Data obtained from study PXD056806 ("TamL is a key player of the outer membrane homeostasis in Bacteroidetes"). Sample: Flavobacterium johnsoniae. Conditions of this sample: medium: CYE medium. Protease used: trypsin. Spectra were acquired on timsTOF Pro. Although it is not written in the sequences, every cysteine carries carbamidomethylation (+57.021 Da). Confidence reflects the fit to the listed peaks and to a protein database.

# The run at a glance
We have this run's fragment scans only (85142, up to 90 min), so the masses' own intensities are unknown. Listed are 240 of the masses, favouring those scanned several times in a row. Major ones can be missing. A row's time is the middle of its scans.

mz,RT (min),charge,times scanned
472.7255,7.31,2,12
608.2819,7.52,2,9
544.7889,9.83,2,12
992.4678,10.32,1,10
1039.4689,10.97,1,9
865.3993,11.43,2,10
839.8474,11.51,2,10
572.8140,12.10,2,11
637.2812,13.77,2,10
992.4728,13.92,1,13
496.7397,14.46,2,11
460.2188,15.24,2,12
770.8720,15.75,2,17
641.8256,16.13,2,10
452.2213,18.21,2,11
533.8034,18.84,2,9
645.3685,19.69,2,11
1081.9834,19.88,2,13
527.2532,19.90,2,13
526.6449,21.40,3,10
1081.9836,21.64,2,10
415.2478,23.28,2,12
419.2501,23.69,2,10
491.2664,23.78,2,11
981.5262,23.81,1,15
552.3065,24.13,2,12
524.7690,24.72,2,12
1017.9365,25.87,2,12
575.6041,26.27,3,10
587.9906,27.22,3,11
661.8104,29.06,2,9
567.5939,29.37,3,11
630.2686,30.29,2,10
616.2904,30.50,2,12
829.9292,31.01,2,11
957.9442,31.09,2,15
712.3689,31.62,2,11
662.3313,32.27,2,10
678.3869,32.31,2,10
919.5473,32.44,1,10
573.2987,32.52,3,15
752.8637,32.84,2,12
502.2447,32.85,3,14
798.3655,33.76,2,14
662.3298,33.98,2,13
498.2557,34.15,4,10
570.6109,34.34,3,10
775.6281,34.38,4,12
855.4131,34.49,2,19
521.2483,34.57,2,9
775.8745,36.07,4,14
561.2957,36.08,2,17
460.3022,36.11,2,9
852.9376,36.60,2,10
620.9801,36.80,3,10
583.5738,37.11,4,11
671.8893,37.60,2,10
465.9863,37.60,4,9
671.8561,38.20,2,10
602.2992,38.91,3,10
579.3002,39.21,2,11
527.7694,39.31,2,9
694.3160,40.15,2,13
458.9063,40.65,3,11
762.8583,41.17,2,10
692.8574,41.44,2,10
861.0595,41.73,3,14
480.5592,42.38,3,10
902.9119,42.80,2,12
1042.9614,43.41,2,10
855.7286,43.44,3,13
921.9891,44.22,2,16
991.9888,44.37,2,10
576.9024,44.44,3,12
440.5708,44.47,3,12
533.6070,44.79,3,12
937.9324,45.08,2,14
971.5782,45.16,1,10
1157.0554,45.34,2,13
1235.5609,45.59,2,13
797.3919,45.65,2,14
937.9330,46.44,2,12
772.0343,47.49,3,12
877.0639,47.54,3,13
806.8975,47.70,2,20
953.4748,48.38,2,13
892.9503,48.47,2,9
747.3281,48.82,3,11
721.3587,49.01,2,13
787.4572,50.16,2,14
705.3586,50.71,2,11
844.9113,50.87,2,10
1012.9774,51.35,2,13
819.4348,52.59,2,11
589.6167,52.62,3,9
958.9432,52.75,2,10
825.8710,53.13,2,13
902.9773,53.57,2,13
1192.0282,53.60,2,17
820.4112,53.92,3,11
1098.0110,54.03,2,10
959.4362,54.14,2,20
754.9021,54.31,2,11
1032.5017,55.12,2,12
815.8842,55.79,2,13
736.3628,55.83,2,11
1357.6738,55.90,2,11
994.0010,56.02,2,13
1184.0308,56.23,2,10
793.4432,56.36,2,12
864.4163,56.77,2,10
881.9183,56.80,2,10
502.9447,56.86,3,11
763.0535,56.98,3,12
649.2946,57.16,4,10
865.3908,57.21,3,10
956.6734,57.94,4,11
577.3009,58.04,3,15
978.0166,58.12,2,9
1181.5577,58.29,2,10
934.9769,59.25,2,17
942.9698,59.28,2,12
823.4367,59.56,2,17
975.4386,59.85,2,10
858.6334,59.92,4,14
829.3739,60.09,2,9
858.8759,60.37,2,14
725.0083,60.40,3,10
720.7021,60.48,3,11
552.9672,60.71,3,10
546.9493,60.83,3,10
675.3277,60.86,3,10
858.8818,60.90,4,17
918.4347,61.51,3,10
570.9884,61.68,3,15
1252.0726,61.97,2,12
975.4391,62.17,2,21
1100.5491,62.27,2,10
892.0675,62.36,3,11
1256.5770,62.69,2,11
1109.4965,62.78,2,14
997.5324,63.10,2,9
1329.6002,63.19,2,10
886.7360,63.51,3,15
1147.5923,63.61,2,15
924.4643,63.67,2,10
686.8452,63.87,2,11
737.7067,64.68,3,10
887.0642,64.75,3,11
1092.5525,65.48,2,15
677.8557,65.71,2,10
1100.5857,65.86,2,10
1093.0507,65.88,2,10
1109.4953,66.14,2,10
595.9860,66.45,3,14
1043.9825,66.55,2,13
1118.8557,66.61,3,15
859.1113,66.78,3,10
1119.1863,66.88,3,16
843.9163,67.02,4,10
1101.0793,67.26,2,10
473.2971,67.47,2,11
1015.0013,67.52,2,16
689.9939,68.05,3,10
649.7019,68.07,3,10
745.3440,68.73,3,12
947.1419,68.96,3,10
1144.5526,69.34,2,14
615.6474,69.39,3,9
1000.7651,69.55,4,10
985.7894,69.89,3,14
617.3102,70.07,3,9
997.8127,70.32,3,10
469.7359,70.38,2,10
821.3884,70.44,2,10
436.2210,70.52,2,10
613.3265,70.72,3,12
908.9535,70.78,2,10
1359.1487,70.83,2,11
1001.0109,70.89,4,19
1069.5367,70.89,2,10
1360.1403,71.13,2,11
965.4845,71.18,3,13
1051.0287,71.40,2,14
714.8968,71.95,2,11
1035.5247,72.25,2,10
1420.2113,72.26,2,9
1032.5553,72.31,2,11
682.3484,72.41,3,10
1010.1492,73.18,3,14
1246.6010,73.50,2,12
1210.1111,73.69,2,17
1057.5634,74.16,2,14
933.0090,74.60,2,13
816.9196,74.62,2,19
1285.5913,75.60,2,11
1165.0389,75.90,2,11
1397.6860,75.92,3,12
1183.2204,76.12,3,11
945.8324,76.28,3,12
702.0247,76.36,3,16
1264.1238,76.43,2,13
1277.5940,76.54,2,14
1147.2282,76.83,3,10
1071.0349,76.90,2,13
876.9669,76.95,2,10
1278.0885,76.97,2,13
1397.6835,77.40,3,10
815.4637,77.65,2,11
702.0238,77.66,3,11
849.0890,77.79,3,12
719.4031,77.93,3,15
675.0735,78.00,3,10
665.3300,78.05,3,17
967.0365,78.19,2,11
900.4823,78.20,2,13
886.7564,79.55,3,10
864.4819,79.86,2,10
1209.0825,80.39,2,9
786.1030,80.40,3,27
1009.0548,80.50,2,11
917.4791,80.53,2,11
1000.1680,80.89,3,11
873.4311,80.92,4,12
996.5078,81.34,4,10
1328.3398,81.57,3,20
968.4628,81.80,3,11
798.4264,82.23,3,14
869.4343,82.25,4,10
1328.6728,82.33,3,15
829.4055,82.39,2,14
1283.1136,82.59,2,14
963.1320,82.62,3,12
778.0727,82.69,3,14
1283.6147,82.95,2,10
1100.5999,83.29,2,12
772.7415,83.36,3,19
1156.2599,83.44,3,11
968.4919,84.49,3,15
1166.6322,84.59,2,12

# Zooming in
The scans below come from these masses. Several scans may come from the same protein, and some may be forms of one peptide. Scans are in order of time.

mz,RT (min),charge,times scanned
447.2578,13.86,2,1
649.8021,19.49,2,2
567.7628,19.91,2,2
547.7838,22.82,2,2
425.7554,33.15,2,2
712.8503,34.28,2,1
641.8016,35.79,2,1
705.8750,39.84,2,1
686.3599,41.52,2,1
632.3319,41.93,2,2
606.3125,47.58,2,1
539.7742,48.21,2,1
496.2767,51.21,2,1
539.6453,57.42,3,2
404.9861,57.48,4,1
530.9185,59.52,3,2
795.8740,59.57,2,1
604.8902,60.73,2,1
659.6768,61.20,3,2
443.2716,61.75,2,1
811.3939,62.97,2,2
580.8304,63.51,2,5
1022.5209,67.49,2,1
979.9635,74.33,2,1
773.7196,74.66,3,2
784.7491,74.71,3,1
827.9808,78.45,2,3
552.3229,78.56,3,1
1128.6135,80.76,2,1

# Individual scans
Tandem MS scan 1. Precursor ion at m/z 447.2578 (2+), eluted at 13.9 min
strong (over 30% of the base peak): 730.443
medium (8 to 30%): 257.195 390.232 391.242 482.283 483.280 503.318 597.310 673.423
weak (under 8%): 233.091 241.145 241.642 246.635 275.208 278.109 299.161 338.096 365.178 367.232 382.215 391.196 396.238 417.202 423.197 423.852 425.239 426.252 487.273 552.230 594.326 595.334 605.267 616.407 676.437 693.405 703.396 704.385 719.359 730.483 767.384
Peak assignments: 275.21 [y2], 390.23 [y3], 503.32 [y4], 616.41 [y5], 673.42 [y6], 730.44 [y7], 278.11 [b3], 391.20 [b4], 257.20 [y2-H2O]
Hits:
- YGGLIDKK [99%]
Source protein: Translocation and assembly module TamB C-terminal domain-containing protein (Fjoh_4592, A5FB26)

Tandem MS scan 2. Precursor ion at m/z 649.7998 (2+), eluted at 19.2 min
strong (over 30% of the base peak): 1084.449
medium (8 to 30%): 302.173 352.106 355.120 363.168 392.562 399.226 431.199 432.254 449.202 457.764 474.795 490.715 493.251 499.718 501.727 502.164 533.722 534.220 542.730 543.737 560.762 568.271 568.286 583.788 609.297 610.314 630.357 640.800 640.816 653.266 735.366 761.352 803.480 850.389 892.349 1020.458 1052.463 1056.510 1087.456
Peak assignments: 432.25 [y4], 735.37 [y7], 850.39 [y8], 1084.45 [y10], 542.73 [y10 2+], 302.17 [b3], 449.20 [b4], 1020.46 [y10-CH4SO], 533.72 [y10-H2O 2+], 534.22 [y10-NH3 2+], 431.20 [b4-H2O], 640.80 [p-H2O 2+]
Hits:
- TISM(+15.99)DSTDGLSR [90%]
Source protein: ATP synthase subunit beta (atpD, A5FLS1)

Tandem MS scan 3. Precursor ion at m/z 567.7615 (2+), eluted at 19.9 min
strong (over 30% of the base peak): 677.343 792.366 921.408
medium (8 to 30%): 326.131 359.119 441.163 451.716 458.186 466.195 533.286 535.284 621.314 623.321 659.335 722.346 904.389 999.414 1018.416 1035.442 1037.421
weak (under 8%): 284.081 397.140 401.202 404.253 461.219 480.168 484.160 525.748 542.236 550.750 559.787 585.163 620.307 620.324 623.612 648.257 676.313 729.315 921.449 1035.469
Peak assignments: 533.29 [y4], 620.32 [y5], 677.34 [y6], 792.37 [y7], 921.41 [y8], 1035.44 [y9], 458.19 [b4], 659.34 [y6-H2O], 904.39 [y8-NH3], 1018.42 [y9-NH3], 326.13 [b3-NH3], 441.16 [b4-NH3], 359.12 [int(NED)]
Hits:
- VNEDGSMNLR [99%]
Source protein: Translocation and assembly module TamB C-terminal domain-containing protein (Fjoh_4592, A5FB26)

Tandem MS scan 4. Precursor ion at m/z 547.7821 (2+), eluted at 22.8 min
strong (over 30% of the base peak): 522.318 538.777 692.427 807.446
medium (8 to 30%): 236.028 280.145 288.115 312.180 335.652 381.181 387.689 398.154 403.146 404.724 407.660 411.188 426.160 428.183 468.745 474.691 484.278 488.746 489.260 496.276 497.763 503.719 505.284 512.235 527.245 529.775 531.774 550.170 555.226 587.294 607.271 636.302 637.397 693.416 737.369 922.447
Peak assignments: 312.18 [y2], 522.32 [y4], 692.43 [y6], 807.45 [y7], 468.75 [y8 2+], 288.12 [b3], 403.15 [b4], 505.28 [y4-NH3], 488.75 [y9-NH3 2+], 538.78 [p-H2O 2+]
Hits:
- TGEN(+0.98)GLPIHR [98%]
Source protein: ATP synthase subunit beta (atpD, A5FLS1)

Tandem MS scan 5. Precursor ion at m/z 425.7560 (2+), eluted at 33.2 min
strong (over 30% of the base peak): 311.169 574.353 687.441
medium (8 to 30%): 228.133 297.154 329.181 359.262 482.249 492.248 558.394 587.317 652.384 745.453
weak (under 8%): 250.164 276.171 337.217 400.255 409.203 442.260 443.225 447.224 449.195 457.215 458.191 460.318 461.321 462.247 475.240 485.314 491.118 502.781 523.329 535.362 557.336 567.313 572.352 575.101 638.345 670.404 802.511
Peak assignments: 359.26 [y3], 460.32 [y4], 574.35 [y5], 687.44 [y6], 492.25 [b4], 557.34 [y5-NH3], 670.40 [y6-NH3], 587.32 [b5-H2O], 228.13 [int(LN)], 311.17 [int(LNT-H2O)], 329.18 [int(LNT)]
Hits:
- YLNTIVK [95%]
Source protein: Translocation and assembly module TamB C-terminal domain-containing protein (Fjoh_4592, A5FB26)

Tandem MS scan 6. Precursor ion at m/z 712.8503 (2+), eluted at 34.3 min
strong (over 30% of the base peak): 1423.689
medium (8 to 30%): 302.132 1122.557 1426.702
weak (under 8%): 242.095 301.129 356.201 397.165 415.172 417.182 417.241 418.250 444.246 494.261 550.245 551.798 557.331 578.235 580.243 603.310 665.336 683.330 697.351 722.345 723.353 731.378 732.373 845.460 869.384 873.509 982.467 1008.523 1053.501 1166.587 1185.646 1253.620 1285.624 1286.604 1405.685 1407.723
Peak assignments: 732.37 [y6], 845.46 [y7], 1008.52 [y8], 1122.56 [y9], 417.18 [b3], 580.24 [b4]
Hits:
- (+42.01)-M(+15.99)INYIHIDGYK [90%]
Source protein: ATPase-like protein (Fjoh_3708, A5FDJ0)
Another precursor seems to contribute: TASLAIM(+15.99)NNPSYK (2+, m/z 713.35): 444.25 [b5], 494.26 [y4], 557.33 [b6], 869.38 [y7], 982.47 [y8], 1166.59 [y10], 1253.62 [y11]

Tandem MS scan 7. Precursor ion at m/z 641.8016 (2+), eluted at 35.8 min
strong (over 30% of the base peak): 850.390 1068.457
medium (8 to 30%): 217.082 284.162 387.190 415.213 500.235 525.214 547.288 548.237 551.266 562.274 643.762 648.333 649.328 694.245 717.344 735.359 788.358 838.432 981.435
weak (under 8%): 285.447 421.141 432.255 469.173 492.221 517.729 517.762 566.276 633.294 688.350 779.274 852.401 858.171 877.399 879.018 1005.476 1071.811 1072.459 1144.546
Relative to scan 2, the neutral mass is about 16.00 Da lighter. Shared peaks include that scan's y4, y7 and y8. Moved by the same mass: scan 2's y10 to 1068.46.
Peak assignments: 432.26 [y4], 547.29 [y5], 648.33 [y6], 735.36 [y7], 850.39 [y8], 981.44 [y9], 1068.46 [y10], 548.24 [b5], 717.34 [y7-H2O], 284.16 [b3-H2O], 633.29 [p-NH3 2+], 217.08 [int(TD)], 421.14 [int(SMDS)]
Hits:
- TISMDSTDGLSR [99%]
Source protein: ATP synthase subunit beta (atpD, A5FLS1)

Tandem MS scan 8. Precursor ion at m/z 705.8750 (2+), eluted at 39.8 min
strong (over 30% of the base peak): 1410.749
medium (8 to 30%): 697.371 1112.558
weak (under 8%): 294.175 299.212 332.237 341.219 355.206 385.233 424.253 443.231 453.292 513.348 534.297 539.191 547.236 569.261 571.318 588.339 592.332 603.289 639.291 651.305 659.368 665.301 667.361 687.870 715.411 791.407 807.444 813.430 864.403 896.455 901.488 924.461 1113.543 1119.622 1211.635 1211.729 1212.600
Peak assignments: 294.18 [y2], 639.29 [y5], 924.46 [y8], 1112.56 [y10], 1211.64 [y11], 299.21 [b3], 588.34 [b6], 659.37 [b7], 901.49 [b9], 571.32 [b6-NH3], 697.37 [p-NH3 2+]
Hits:
- AKVSTTALETDFK [99%]
Source protein: Translocation and assembly module TamB C-terminal domain-containing protein (Fjoh_4592, A5FB26)

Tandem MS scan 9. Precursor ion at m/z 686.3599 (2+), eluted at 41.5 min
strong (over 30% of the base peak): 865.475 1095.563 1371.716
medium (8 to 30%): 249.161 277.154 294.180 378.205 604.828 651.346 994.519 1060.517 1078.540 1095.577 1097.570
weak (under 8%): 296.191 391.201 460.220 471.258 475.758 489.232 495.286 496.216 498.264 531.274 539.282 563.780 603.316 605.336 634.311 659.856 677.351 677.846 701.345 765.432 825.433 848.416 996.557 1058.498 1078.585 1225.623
Peak assignments: 294.18 [y2], 651.35 [y5], 865.48 [y7], 994.52 [y8], 1095.56 [y9], 604.83 [y10 2+], 277.15 [b2], 378.21 [b3], 1078.54 [b9], 539.28 [y9-H2O 2+], 489.23 [b4-H2O], 249.16 [a2], 677.35 [p-H2O 2+], 677.85 [p-NH3 2+], 1371.72 [p], 471.26 [int(LNKD)]
Hits:
- YITETLNKDFK [99%]
Source protein: Translocation and assembly module TamB C-terminal domain-containing protein (Fjoh_4592, A5FB26)

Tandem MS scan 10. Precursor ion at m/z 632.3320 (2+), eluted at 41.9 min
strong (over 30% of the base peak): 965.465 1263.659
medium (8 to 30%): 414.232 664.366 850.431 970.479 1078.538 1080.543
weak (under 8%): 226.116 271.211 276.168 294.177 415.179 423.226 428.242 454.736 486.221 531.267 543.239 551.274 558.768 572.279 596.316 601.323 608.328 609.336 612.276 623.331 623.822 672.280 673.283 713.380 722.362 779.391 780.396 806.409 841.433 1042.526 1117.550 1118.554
Peak assignments: 294.18 [y2], 423.23 [y3], 551.27 [y4], 664.37 [y5], 779.39 [y6], 850.43 [y7], 965.47 [y8], 1078.54 [y9], 414.23 [b4], 713.38 [b7], 841.43 [b8], 970.48 [b9], 1117.55 [b10], 276.17 [y2-H2O], 531.27 [y9-NH3 2+], 271.21 [a3], 623.33 [p-H2O 2+], 623.82 [p-NH3 2+], 1263.66 [p], 415.18 [int(IDAD)], 486.22 [int(DLQE)]
Hits:
- GKIDADLQEFK [99%]
Source protein: Translocation and assembly module TamB C-terminal domain-containing protein (Fjoh_4592, A5FB26)

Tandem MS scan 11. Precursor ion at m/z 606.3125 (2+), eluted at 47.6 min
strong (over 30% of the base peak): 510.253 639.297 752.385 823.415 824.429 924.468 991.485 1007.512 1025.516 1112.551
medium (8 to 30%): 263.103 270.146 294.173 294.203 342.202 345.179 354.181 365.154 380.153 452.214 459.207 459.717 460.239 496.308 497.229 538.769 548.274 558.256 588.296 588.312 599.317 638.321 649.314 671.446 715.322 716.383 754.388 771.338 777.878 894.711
Compared with scan 8, this peptide measures about 199.12 Da lighter. The peaks in common include that scan's y5, y8 and y10. Shifted by that mass: that scan's b7 to 460.24 (b5 here).
Peak assignments: 510.25 [y4], 639.30 [y5], 752.39 [y6], 823.42 [y7], 924.47 [y8], 1025.52 [y9], 1112.55 [y10], 460.24 [b5], 1007.51 [y9-H2O], 548.27 [y10-NH3 2+], 270.15 [b3-H2O], 263.10 [int(DF)], 459.21 [int(LETD)]
Hits:
- VSTTALETDFK [99%]
Source protein: Translocation and assembly module TamB C-terminal domain-containing protein (Fjoh_4592, A5FB26)

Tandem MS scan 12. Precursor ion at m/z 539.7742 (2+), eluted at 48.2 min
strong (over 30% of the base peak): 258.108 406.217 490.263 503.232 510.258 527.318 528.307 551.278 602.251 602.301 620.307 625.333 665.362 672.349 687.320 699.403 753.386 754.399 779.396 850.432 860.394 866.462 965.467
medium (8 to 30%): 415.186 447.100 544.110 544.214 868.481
Against scan 10, the neutral mass is about 185.12 Da lighter. Shared peaks include scan 10's y4, y6, y7 and y8.
Peak assignments: 551.28 [y4], 779.40 [y6], 850.43 [y7], 965.47 [y8], 415.19 [b4], 510.26 [b5-H2O]
Hits:
- IDADLQEFK [99%]
Source protein: Translocation and assembly module TamB C-terminal domain-containing protein (Fjoh_4592, A5FB26)

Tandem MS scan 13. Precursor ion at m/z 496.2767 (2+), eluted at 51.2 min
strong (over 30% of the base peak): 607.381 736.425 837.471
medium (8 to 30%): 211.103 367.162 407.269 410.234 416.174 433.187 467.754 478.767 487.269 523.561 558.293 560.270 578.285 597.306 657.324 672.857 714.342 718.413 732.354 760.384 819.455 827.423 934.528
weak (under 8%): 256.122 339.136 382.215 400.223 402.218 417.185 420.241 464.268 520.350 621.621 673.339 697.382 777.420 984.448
Peak assignments: 407.27 [y3], 520.35 [y4], 607.38 [y5], 736.43 [y6], 837.47 [y7], 934.53 [y8], 732.35 [b7], 718.41 [y6-H2O], 819.46 [y7-H2O], 410.23 [y7-H2O 2+], 367.16 [b4-H2O], 714.34 [b7-H2O], 827.42 [b8-H2O], 487.27 [p-H2O 2+]
Hits:
- GPTESLFIK [99%]
Source protein: Translocation and assembly module TamB C-terminal domain-containing protein (Fjoh_4592, A5FB26)

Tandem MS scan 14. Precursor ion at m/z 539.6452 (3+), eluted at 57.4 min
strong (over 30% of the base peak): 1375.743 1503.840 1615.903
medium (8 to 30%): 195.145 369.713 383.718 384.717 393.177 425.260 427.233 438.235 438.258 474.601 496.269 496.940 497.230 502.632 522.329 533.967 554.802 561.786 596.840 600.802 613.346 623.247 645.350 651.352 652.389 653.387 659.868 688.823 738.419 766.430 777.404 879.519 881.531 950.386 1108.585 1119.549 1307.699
Peak assignments: 425.26 [y3], 652.39 [y5], 766.43 [y6], 383.72 [y6 2+], 879.52 [y7], 1108.59 [y9], 554.80 [y9 2+], 659.87 [y11 2+], 1375.74 [y12], 1503.84 [y13], 738.42 [b7], 369.71 [b7 2+], 596.84 [b11 2+], 651.35 [y11-NH3 2+], 533.97 [p-NH3 3+]
Hits:
- IKGPLNDLNLNHLR [99%]
Source protein: Translocation and assembly module TamB C-terminal domain-containing protein (Fjoh_4592, A5FB26)

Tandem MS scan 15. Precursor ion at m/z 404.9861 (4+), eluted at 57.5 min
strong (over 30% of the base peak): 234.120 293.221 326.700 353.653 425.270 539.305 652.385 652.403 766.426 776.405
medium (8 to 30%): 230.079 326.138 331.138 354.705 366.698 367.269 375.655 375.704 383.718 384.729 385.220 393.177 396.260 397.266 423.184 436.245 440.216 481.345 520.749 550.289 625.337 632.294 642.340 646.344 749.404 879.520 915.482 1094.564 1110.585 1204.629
Same neutral mass as scan 14, at another charge and at about the same time. The peaks in common include scan 14's y3, y5, y6, y6 2+ and y7.
Peak assignments: 425.27 [y3], 539.31 [y4], 652.39 [y5], 326.70 [y5 2+], 766.43 [y6], 383.72 [y6 2+], 879.52 [y7], 396.26 [b4], 749.40 [y6-NH3], 1204.63 [y10-NH3], 440.22 [int(PLND)]
Hits:
- IKGPLNDLNLNHLR [90%]
Source protein: Translocation and assembly module TamB C-terminal domain-containing protein (Fjoh_4592, A5FB26)

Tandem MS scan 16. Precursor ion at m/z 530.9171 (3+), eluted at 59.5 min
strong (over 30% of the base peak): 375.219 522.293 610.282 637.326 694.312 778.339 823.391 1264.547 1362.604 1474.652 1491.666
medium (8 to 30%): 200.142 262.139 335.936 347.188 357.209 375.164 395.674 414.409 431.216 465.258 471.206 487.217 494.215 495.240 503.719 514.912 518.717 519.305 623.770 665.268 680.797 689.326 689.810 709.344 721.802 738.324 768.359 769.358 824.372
Peak assignments: 262.14 [y2], 375.22 [y3], 522.29 [y4], 637.33 [y5], 768.36 [y6], 1264.55 [y10], 689.33 [y11 2+], 1491.67 [y12], 709.34 [b6], 823.39 [b7], 357.21 [y3-H2O], 623.77 [y10-H2O 2+], 680.80 [y11-NH3 2+], 1474.65 [y12-NH3]
Hits:
- VNLHMNNMDFIDK [99%]
Source protein: Translocation and assembly module TamB C-terminal domain-containing protein (Fjoh_4592, A5FB26)

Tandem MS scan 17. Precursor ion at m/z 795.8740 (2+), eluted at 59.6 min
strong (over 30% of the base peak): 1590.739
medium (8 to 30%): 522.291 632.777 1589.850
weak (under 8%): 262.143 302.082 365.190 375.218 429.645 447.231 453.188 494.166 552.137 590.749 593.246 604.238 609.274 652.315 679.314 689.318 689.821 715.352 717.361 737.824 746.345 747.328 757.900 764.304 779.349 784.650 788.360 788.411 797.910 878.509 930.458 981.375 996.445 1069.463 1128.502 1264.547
The same neutral mass as scan 16, in a different charge state and at about the same time. The peaks in common include scan 16's y2, y3, y4, y10 and y11 2+.
Peak assignments: 262.14 [y2], 375.22 [y3], 522.29 [y4], 996.45 [y8], 1264.55 [y10], 632.78 [y10 2+], 689.32 [y11 2+], 746.35 [y12 2+], 1069.46 [b9], 737.82 [y12-NH3 2+], 447.23 [b4-NH3], 1590.74 [p]
Hits:
- VNLHMNNMDFIDK [99%]
Source protein: Translocation and assembly module TamB C-terminal domain-containing protein (Fjoh_4592, A5FB26)

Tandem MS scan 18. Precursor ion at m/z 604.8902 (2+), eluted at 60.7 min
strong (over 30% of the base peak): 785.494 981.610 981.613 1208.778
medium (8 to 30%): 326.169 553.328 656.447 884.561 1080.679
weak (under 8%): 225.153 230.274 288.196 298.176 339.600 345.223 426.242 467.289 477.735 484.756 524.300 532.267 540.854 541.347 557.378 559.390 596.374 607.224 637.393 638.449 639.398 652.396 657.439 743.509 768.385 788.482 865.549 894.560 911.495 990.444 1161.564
Peak assignments: 345.22 [y3], 557.38 [y5], 656.45 [y6], 785.49 [y7], 884.56 [y8], 981.61 [y9], 1080.68 [y10], 553.33 [b5], 652.40 [b6], 596.37 [p-NH3 2+], 1208.78 [p], 326.17 [int(PVE)], 637.39 [int(PVEVVI)]
Hits:
- KVPVEVVIGLR [99%]
Source protein: Translocation and assembly module TamB C-terminal domain-containing protein (Fjoh_4592, A5FB26)

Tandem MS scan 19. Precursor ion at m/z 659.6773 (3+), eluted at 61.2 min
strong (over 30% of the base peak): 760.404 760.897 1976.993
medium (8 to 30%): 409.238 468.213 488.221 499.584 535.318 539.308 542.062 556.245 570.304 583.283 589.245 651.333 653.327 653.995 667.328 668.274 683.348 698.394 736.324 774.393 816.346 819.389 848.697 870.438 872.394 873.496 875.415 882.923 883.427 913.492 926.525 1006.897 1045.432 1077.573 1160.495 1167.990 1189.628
Peak assignments: 535.32 [y4], 698.39 [y5], 913.49 [y7], 1189.63 [y9], 760.40 [y13 2+], 882.92 [y15 2+], 683.35 [b7-H2O], 654.00 [p-NH3 3+], 883.43 [y15 2+ M+1]
Hits:
- LVMNSVGSLYTNYKPYK [90%]
Source protein: Translocation and assembly module TamB C-terminal domain-containing protein (Fjoh_4592, A5FB26)

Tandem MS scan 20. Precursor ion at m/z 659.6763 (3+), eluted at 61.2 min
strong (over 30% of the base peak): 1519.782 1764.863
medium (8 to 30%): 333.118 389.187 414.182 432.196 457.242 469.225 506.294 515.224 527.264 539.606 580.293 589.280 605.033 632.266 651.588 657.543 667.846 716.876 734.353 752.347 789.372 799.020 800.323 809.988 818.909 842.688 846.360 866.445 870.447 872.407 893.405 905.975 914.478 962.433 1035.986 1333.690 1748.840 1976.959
Peak assignments: 457.24 [y7 2+], 1333.69 [y11], 716.88 [y12 2+], 1519.78 [y13], 1764.86 [y15], 527.26 [b5-H2O]
Hits:
- LVMNSVGSLYTNYKPYK [90%]
Source protein: Translocation and assembly module TamB C-terminal domain-containing protein (Fjoh_4592, A5FB26)

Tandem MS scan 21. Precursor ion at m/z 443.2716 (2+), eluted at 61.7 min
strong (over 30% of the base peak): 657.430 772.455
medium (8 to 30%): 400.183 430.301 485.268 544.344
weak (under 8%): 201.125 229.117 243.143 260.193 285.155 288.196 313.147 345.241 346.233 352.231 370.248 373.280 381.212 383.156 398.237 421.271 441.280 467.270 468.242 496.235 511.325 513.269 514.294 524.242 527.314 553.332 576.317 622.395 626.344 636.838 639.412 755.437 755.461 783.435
Peak assignments: 260.19 [y2], 373.28 [y3], 430.30 [y4], 544.34 [y5], 657.43 [y6], 772.46 [y7], 229.12 [b2], 513.27 [b5], 626.34 [b6], 527.31 [y5-NH3], 755.44 [y7-NH3], 496.24 [b5-NH3], 201.13 [a2], 485.27 [a5], 285.16 [int(LNG)], 398.24 [int(LNGI)], 400.18 [int(DLNG)]
Hits:
- IDLNGIIK [99%]
Source protein: Translocation and assembly module TamB C-terminal domain-containing protein (Fjoh_4592, A5FB26)

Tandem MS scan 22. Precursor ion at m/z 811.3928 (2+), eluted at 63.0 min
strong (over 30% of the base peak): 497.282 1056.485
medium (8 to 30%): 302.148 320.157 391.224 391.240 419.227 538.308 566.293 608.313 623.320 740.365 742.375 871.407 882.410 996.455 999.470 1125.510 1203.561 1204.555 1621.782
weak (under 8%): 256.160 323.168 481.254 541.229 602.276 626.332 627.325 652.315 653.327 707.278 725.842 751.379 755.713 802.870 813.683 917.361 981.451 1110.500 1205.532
Peak assignments: 497.28 [y5], 626.33 [y6], 740.37 [y7], 871.41 [y8], 999.47 [y9], 1056.49 [y10], 1203.56 [y11], 602.28 [y11 2+], 320.16 [b3], 419.23 [b4], 566.29 [b5], 623.32 [b6], 751.38 [b7], 882.41 [b8], 996.46 [b9], 1125.51 [b10], 608.31 [y6-H2O], 981.45 [y9-H2O], 302.15 [b3-H2O], 1204.56 [b11-H2O], 1205.53 [b11-NH3], 802.87 [p-NH3 2+], 1621.78 [p], 323.17 [int(PPGA)]
Hits:
- ATFVFGQMNEPPGAR [99%]
Source protein: ATP synthase subunit beta (atpD, A5FLS1)

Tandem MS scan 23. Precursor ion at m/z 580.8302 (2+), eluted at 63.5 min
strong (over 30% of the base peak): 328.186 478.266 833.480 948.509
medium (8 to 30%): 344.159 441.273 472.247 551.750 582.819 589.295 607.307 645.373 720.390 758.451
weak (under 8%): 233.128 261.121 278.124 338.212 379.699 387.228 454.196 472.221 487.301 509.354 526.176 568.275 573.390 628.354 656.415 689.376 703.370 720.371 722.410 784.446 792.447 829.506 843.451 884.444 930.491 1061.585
Peak assignments: 478.27 [y4], 607.31 [y5], 720.39 [y6], 833.48 [y7], 948.51 [y8], 1061.59 [y9], 328.19 [b3], 441.27 [b4], 589.30 [y5-H2O], 703.37 [y6-NH3], 930.49 [y8-H2O], 233.13 [int(PY-CO)], 261.12 [int(PY)]
Hits:
- VIDLIEPYAK [99%]
Source protein: ATP synthase subunit beta (atpD, A5FLS1)

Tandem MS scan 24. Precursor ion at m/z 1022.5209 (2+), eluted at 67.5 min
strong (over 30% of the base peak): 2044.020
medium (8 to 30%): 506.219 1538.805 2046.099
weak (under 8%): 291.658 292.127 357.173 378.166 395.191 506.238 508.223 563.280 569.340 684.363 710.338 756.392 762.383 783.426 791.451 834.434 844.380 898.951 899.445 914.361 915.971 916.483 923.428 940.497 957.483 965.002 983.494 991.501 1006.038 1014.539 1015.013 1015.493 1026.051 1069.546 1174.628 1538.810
Peak assignments: 506.24 [y4], 756.39 [y6], 1069.55 [y9], 965.00 [y17 2+], 378.17 [b3], 506.22 [b4], 1538.81 [b14], 844.38 [b8-H2O], 957.48 [b9-H2O], 2044.02 [p]
Hits:
- DVYQPTASIVVDHLNMNK [90%]
Source protein: Translocation and assembly module TamB C-terminal domain-containing protein (Fjoh_4592, A5FB26)

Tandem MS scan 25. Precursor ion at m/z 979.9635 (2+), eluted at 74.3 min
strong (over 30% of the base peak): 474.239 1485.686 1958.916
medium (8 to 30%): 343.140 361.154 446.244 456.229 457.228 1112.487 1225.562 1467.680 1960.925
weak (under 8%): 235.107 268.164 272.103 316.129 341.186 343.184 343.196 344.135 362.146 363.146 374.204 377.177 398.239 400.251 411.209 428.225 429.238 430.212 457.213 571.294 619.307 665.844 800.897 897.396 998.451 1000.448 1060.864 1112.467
Peak assignments: 377.18 [y3], 619.31 [y5], 897.40 [y7], 998.45 [y8], 1112.49 [y9], 1225.56 [y10], 1485.69 [y12], 361.15 [b4], 474.24 [b5], 571.29 [b6], 1467.68 [y12-H2O], 343.14 [b4-H2O], 456.23 [b5-H2O], 446.24 [a5], 1958.92 [p]
Hits:
- AGMTIPYLNTDYELSDR [99%]
Source protein: Translocation and assembly module TamB C-terminal domain-containing protein (Fjoh_4592, A5FB26)

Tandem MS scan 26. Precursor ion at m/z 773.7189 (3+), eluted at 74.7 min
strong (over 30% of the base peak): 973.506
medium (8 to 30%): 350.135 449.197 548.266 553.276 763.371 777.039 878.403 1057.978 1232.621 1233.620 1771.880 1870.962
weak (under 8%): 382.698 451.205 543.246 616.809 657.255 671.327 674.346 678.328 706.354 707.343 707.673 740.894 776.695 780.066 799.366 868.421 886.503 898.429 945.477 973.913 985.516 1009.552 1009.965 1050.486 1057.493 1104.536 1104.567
Peak assignments: 973.51 [y9], 1104.54 [y10], 1232.62 [y11], 616.81 [y11 2+], 1771.88 [y17], 1870.96 [y18], 985.52 [y19 2+], 350.14 [b3], 449.20 [b4], 548.27 [b5], 706.35 [b7], 763.37 [b8]
Hits:
- GYEVVGTGNPIQMPIGPDVYGR [90%]
Source protein: ATP synthase subunit beta (atpD, A5FLS1)

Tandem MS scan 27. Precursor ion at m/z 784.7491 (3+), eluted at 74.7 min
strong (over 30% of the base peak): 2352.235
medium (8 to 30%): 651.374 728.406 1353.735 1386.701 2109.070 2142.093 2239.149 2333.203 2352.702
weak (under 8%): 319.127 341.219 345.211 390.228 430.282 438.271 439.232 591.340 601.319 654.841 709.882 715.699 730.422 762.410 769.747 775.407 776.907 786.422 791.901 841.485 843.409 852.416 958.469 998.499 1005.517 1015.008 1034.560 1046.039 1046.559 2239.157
Peak assignments: 345.21 [y3], 591.34 [y5], 728.41 [y6], 841.49 [y7], 601.32 [y10 2+], 1015.01 [y18 2+], 2142.09 [y19], 2239.15 [y20], 438.27 [b4], 651.37 [b6], 2109.07 [b19], 762.41 [b7-NH3], 1046.04 [b19-H2O 2+], 2352.24 [p], 439.23 [int(PINN)]
Hits:
- IPINNVQSVGESSWIHFVTPK [99%]
Source protein: Translocation and assembly module TamB C-terminal domain-containing protein (Fjoh_4592, A5FB26)

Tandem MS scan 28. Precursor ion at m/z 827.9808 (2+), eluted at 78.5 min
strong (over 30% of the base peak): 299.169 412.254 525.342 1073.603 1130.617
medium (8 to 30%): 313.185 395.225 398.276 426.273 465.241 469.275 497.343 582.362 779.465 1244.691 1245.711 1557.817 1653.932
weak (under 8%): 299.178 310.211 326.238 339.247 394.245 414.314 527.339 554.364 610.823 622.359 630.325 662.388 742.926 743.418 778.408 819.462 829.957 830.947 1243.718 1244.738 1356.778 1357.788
Peak assignments: 465.24 [y4], 778.41 [y7], 1073.60 [y10], 1130.62 [y11], 1243.72 [y12], 622.36 [y12 2+], 1356.78 [y13], 742.93 [y14 2+], 299.17 [b3], 412.25 [b4], 525.34 [b5], 582.36 [b6], 394.25 [b4-H2O], 395.23 [b4-NH3], 662.39 [b7-NH3], 497.34 [a5], 554.36 [a6], 819.46 [p-NH3 2+], 313.19 [int(AQI)], 426.27 [int(AQII)], 1357.79 [y13 M+1]
Hits:
- VAQIIGPVVDVVFNGK [90%]
Source protein: ATP synthase subunit beta (atpD, A5FLS1)

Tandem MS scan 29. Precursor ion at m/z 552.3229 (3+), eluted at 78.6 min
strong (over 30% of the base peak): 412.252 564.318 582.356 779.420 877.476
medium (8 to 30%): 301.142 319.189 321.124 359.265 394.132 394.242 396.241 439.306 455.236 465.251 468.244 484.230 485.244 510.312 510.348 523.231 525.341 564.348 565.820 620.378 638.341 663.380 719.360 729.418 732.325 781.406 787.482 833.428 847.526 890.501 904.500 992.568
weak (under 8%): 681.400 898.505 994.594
Same neutral mass as scan 28, in a different charge state and at about the same time. The peaks in common include scan 28's b4, b5, b6 and y4.
Peak assignments: 465.25 [y4], 564.32 [y5], 663.38 [y6], 877.48 [y8], 565.82 [y11 2+], 412.25 [b4], 525.34 [b5], 582.36 [b6], 992.57 [b10], 394.24 [b4-H2O], 564.35 [b6-H2O]
Hits:
- VAQIIGPVVDVVFNGK [90%]
Source protein: ATP synthase subunit beta (atpD, A5FLS1)

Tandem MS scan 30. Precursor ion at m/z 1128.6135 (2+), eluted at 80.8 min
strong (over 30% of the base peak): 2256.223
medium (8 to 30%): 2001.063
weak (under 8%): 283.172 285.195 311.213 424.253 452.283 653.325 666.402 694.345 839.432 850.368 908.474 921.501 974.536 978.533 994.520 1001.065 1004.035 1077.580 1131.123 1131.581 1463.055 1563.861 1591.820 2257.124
Peak assignments: 921.50 [y7], 978.53 [y8], 1077.58 [y9], 1591.82 [y14], 2001.06 [y19], 452.28 [b5], 908.47 [b10], 1563.86 [b17], 2256.22 [p]
Hits:
- VGVPVGGVNESAIVGDIEILYR [90%]
Source protein: Translocation and assembly module TamB C-terminal domain-containing protein (Fjoh_4592, A5FB26)

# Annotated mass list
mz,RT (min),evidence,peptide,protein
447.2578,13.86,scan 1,YGGLIDKK,Translocation and assembly module TamB C-terminal domain-containing protein (A5FB26)
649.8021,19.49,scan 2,TISM(+15.99)DSTDGLSR,atpD
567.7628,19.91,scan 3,VNEDGSMNLR,Translocation and assembly module TamB C-terminal domain-containing protein (A5FB26)
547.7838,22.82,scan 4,TGEN(+0.98)GLPIHR,atpD
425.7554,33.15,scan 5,YLNTIVK,Translocation and assembly module TamB C-terminal domain-containing protein (A5FB26)
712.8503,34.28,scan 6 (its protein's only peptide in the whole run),(+42.01)-M(+15.99)INYIHIDGYK,ATPase-like protein (A5FDJ0) (rests on one peptide)
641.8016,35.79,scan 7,TISMDSTDGLSR,atpD
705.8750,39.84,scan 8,AKVSTTALETDFK,Translocation and assembly module TamB C-terminal domain-containing protein (A5FB26)
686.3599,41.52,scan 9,YITETLNKDFK,Translocation and assembly module TamB C-terminal domain-containing protein (A5FB26)
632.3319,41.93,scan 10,GKIDADLQEFK,Translocation and assembly module TamB C-terminal domain-containing protein (A5FB26)
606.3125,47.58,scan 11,VSTTALETDFK,Translocation and assembly module TamB C-terminal domain-containing protein (A5FB26)
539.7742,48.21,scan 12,IDADLQEFK,Translocation and assembly module TamB C-terminal domain-containing protein (A5FB26)
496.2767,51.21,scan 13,GPTESLFIK,Translocation and assembly module TamB C-terminal domain-containing protein (A5FB26)
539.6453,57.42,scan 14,IKGPLNDLNLNHLR,Translocation and assembly module TamB C-terminal domain-containing protein (A5FB26)
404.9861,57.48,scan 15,IKGPLNDLNLNHLR,Translocation and assembly module TamB C-terminal domain-containing protein (A5FB26)
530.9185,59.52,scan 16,VNLHMNNMDFIDK,Translocation and assembly module TamB C-terminal domain-containing protein (A5FB26)
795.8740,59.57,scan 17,VNLHMNNMDFIDK,Translocation and assembly module TamB C-terminal domain-containing protein (A5FB26)
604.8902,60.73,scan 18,KVPVEVVIGLR,Translocation and assembly module TamB C-terminal domain-containing protein (A5FB26)
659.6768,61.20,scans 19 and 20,LVMNSVGSLYTNYKPYK,Translocation and assembly module TamB C-terminal domain-containing protein (A5FB26)
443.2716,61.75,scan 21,IDLNGIIK,Translocation and assembly module TamB C-terminal domain-containing protein (A5FB26)
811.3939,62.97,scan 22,ATFVFGQMNEPPGAR,atpD
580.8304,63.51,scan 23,VIDLIEPYAK,atpD
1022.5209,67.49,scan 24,DVYQPTASIVVDHLNMNK,Translocation and assembly module TamB C-terminal domain-containing protein (A5FB26)
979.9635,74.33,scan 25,AGMTIPYLNTDYELSDR,Translocation and assembly module TamB C-terminal domain-containing protein (A5FB26)
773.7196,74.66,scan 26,GYEVVGTGNPIQMPIGPDVYGR,atpD
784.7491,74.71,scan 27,IPINNVQSVGESSWIHFVTPK,Translocation and assembly module TamB C-terminal domain-containing protein (A5FB26)
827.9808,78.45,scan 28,VAQIIGPVVDVVFNGK,atpD
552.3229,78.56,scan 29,VAQIIGPVVDVVFNGK,atpD
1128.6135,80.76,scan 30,VGVPVGGVNESAIVGDIEILYR,Translocation and assembly module TamB C-terminal domain-containing protein (A5FB26)

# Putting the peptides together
- Scans 1, 3, 5, 8, 9, 10, 11, 12, 13, 14, 15, 16, 17, 18, 19, 20, 21, 24, 25, 27 and 30: 18 peptides of Translocation and assembly module TamB C-terminal domain-containing protein (Fjoh_4592, A5FB26). These scans cover residues 20-30, 274-287, 357-369, 379-391, 432-438, 594-610, 645-655, 795-802, 845-862, 963-979, 1057-1065, 1078-1098, 1178-1185, 1229-1239 and 1360-1391 of its 1494 residues.
- Scans 2, 4, 7, 22, 23, 26, 28 and 29: 6 peptides of ATP synthase subunit beta (atpD, A5FLS1). These scans cover residues 8-23, 59-92, 110-119, 140-149 and 237-251 of its 503 residues.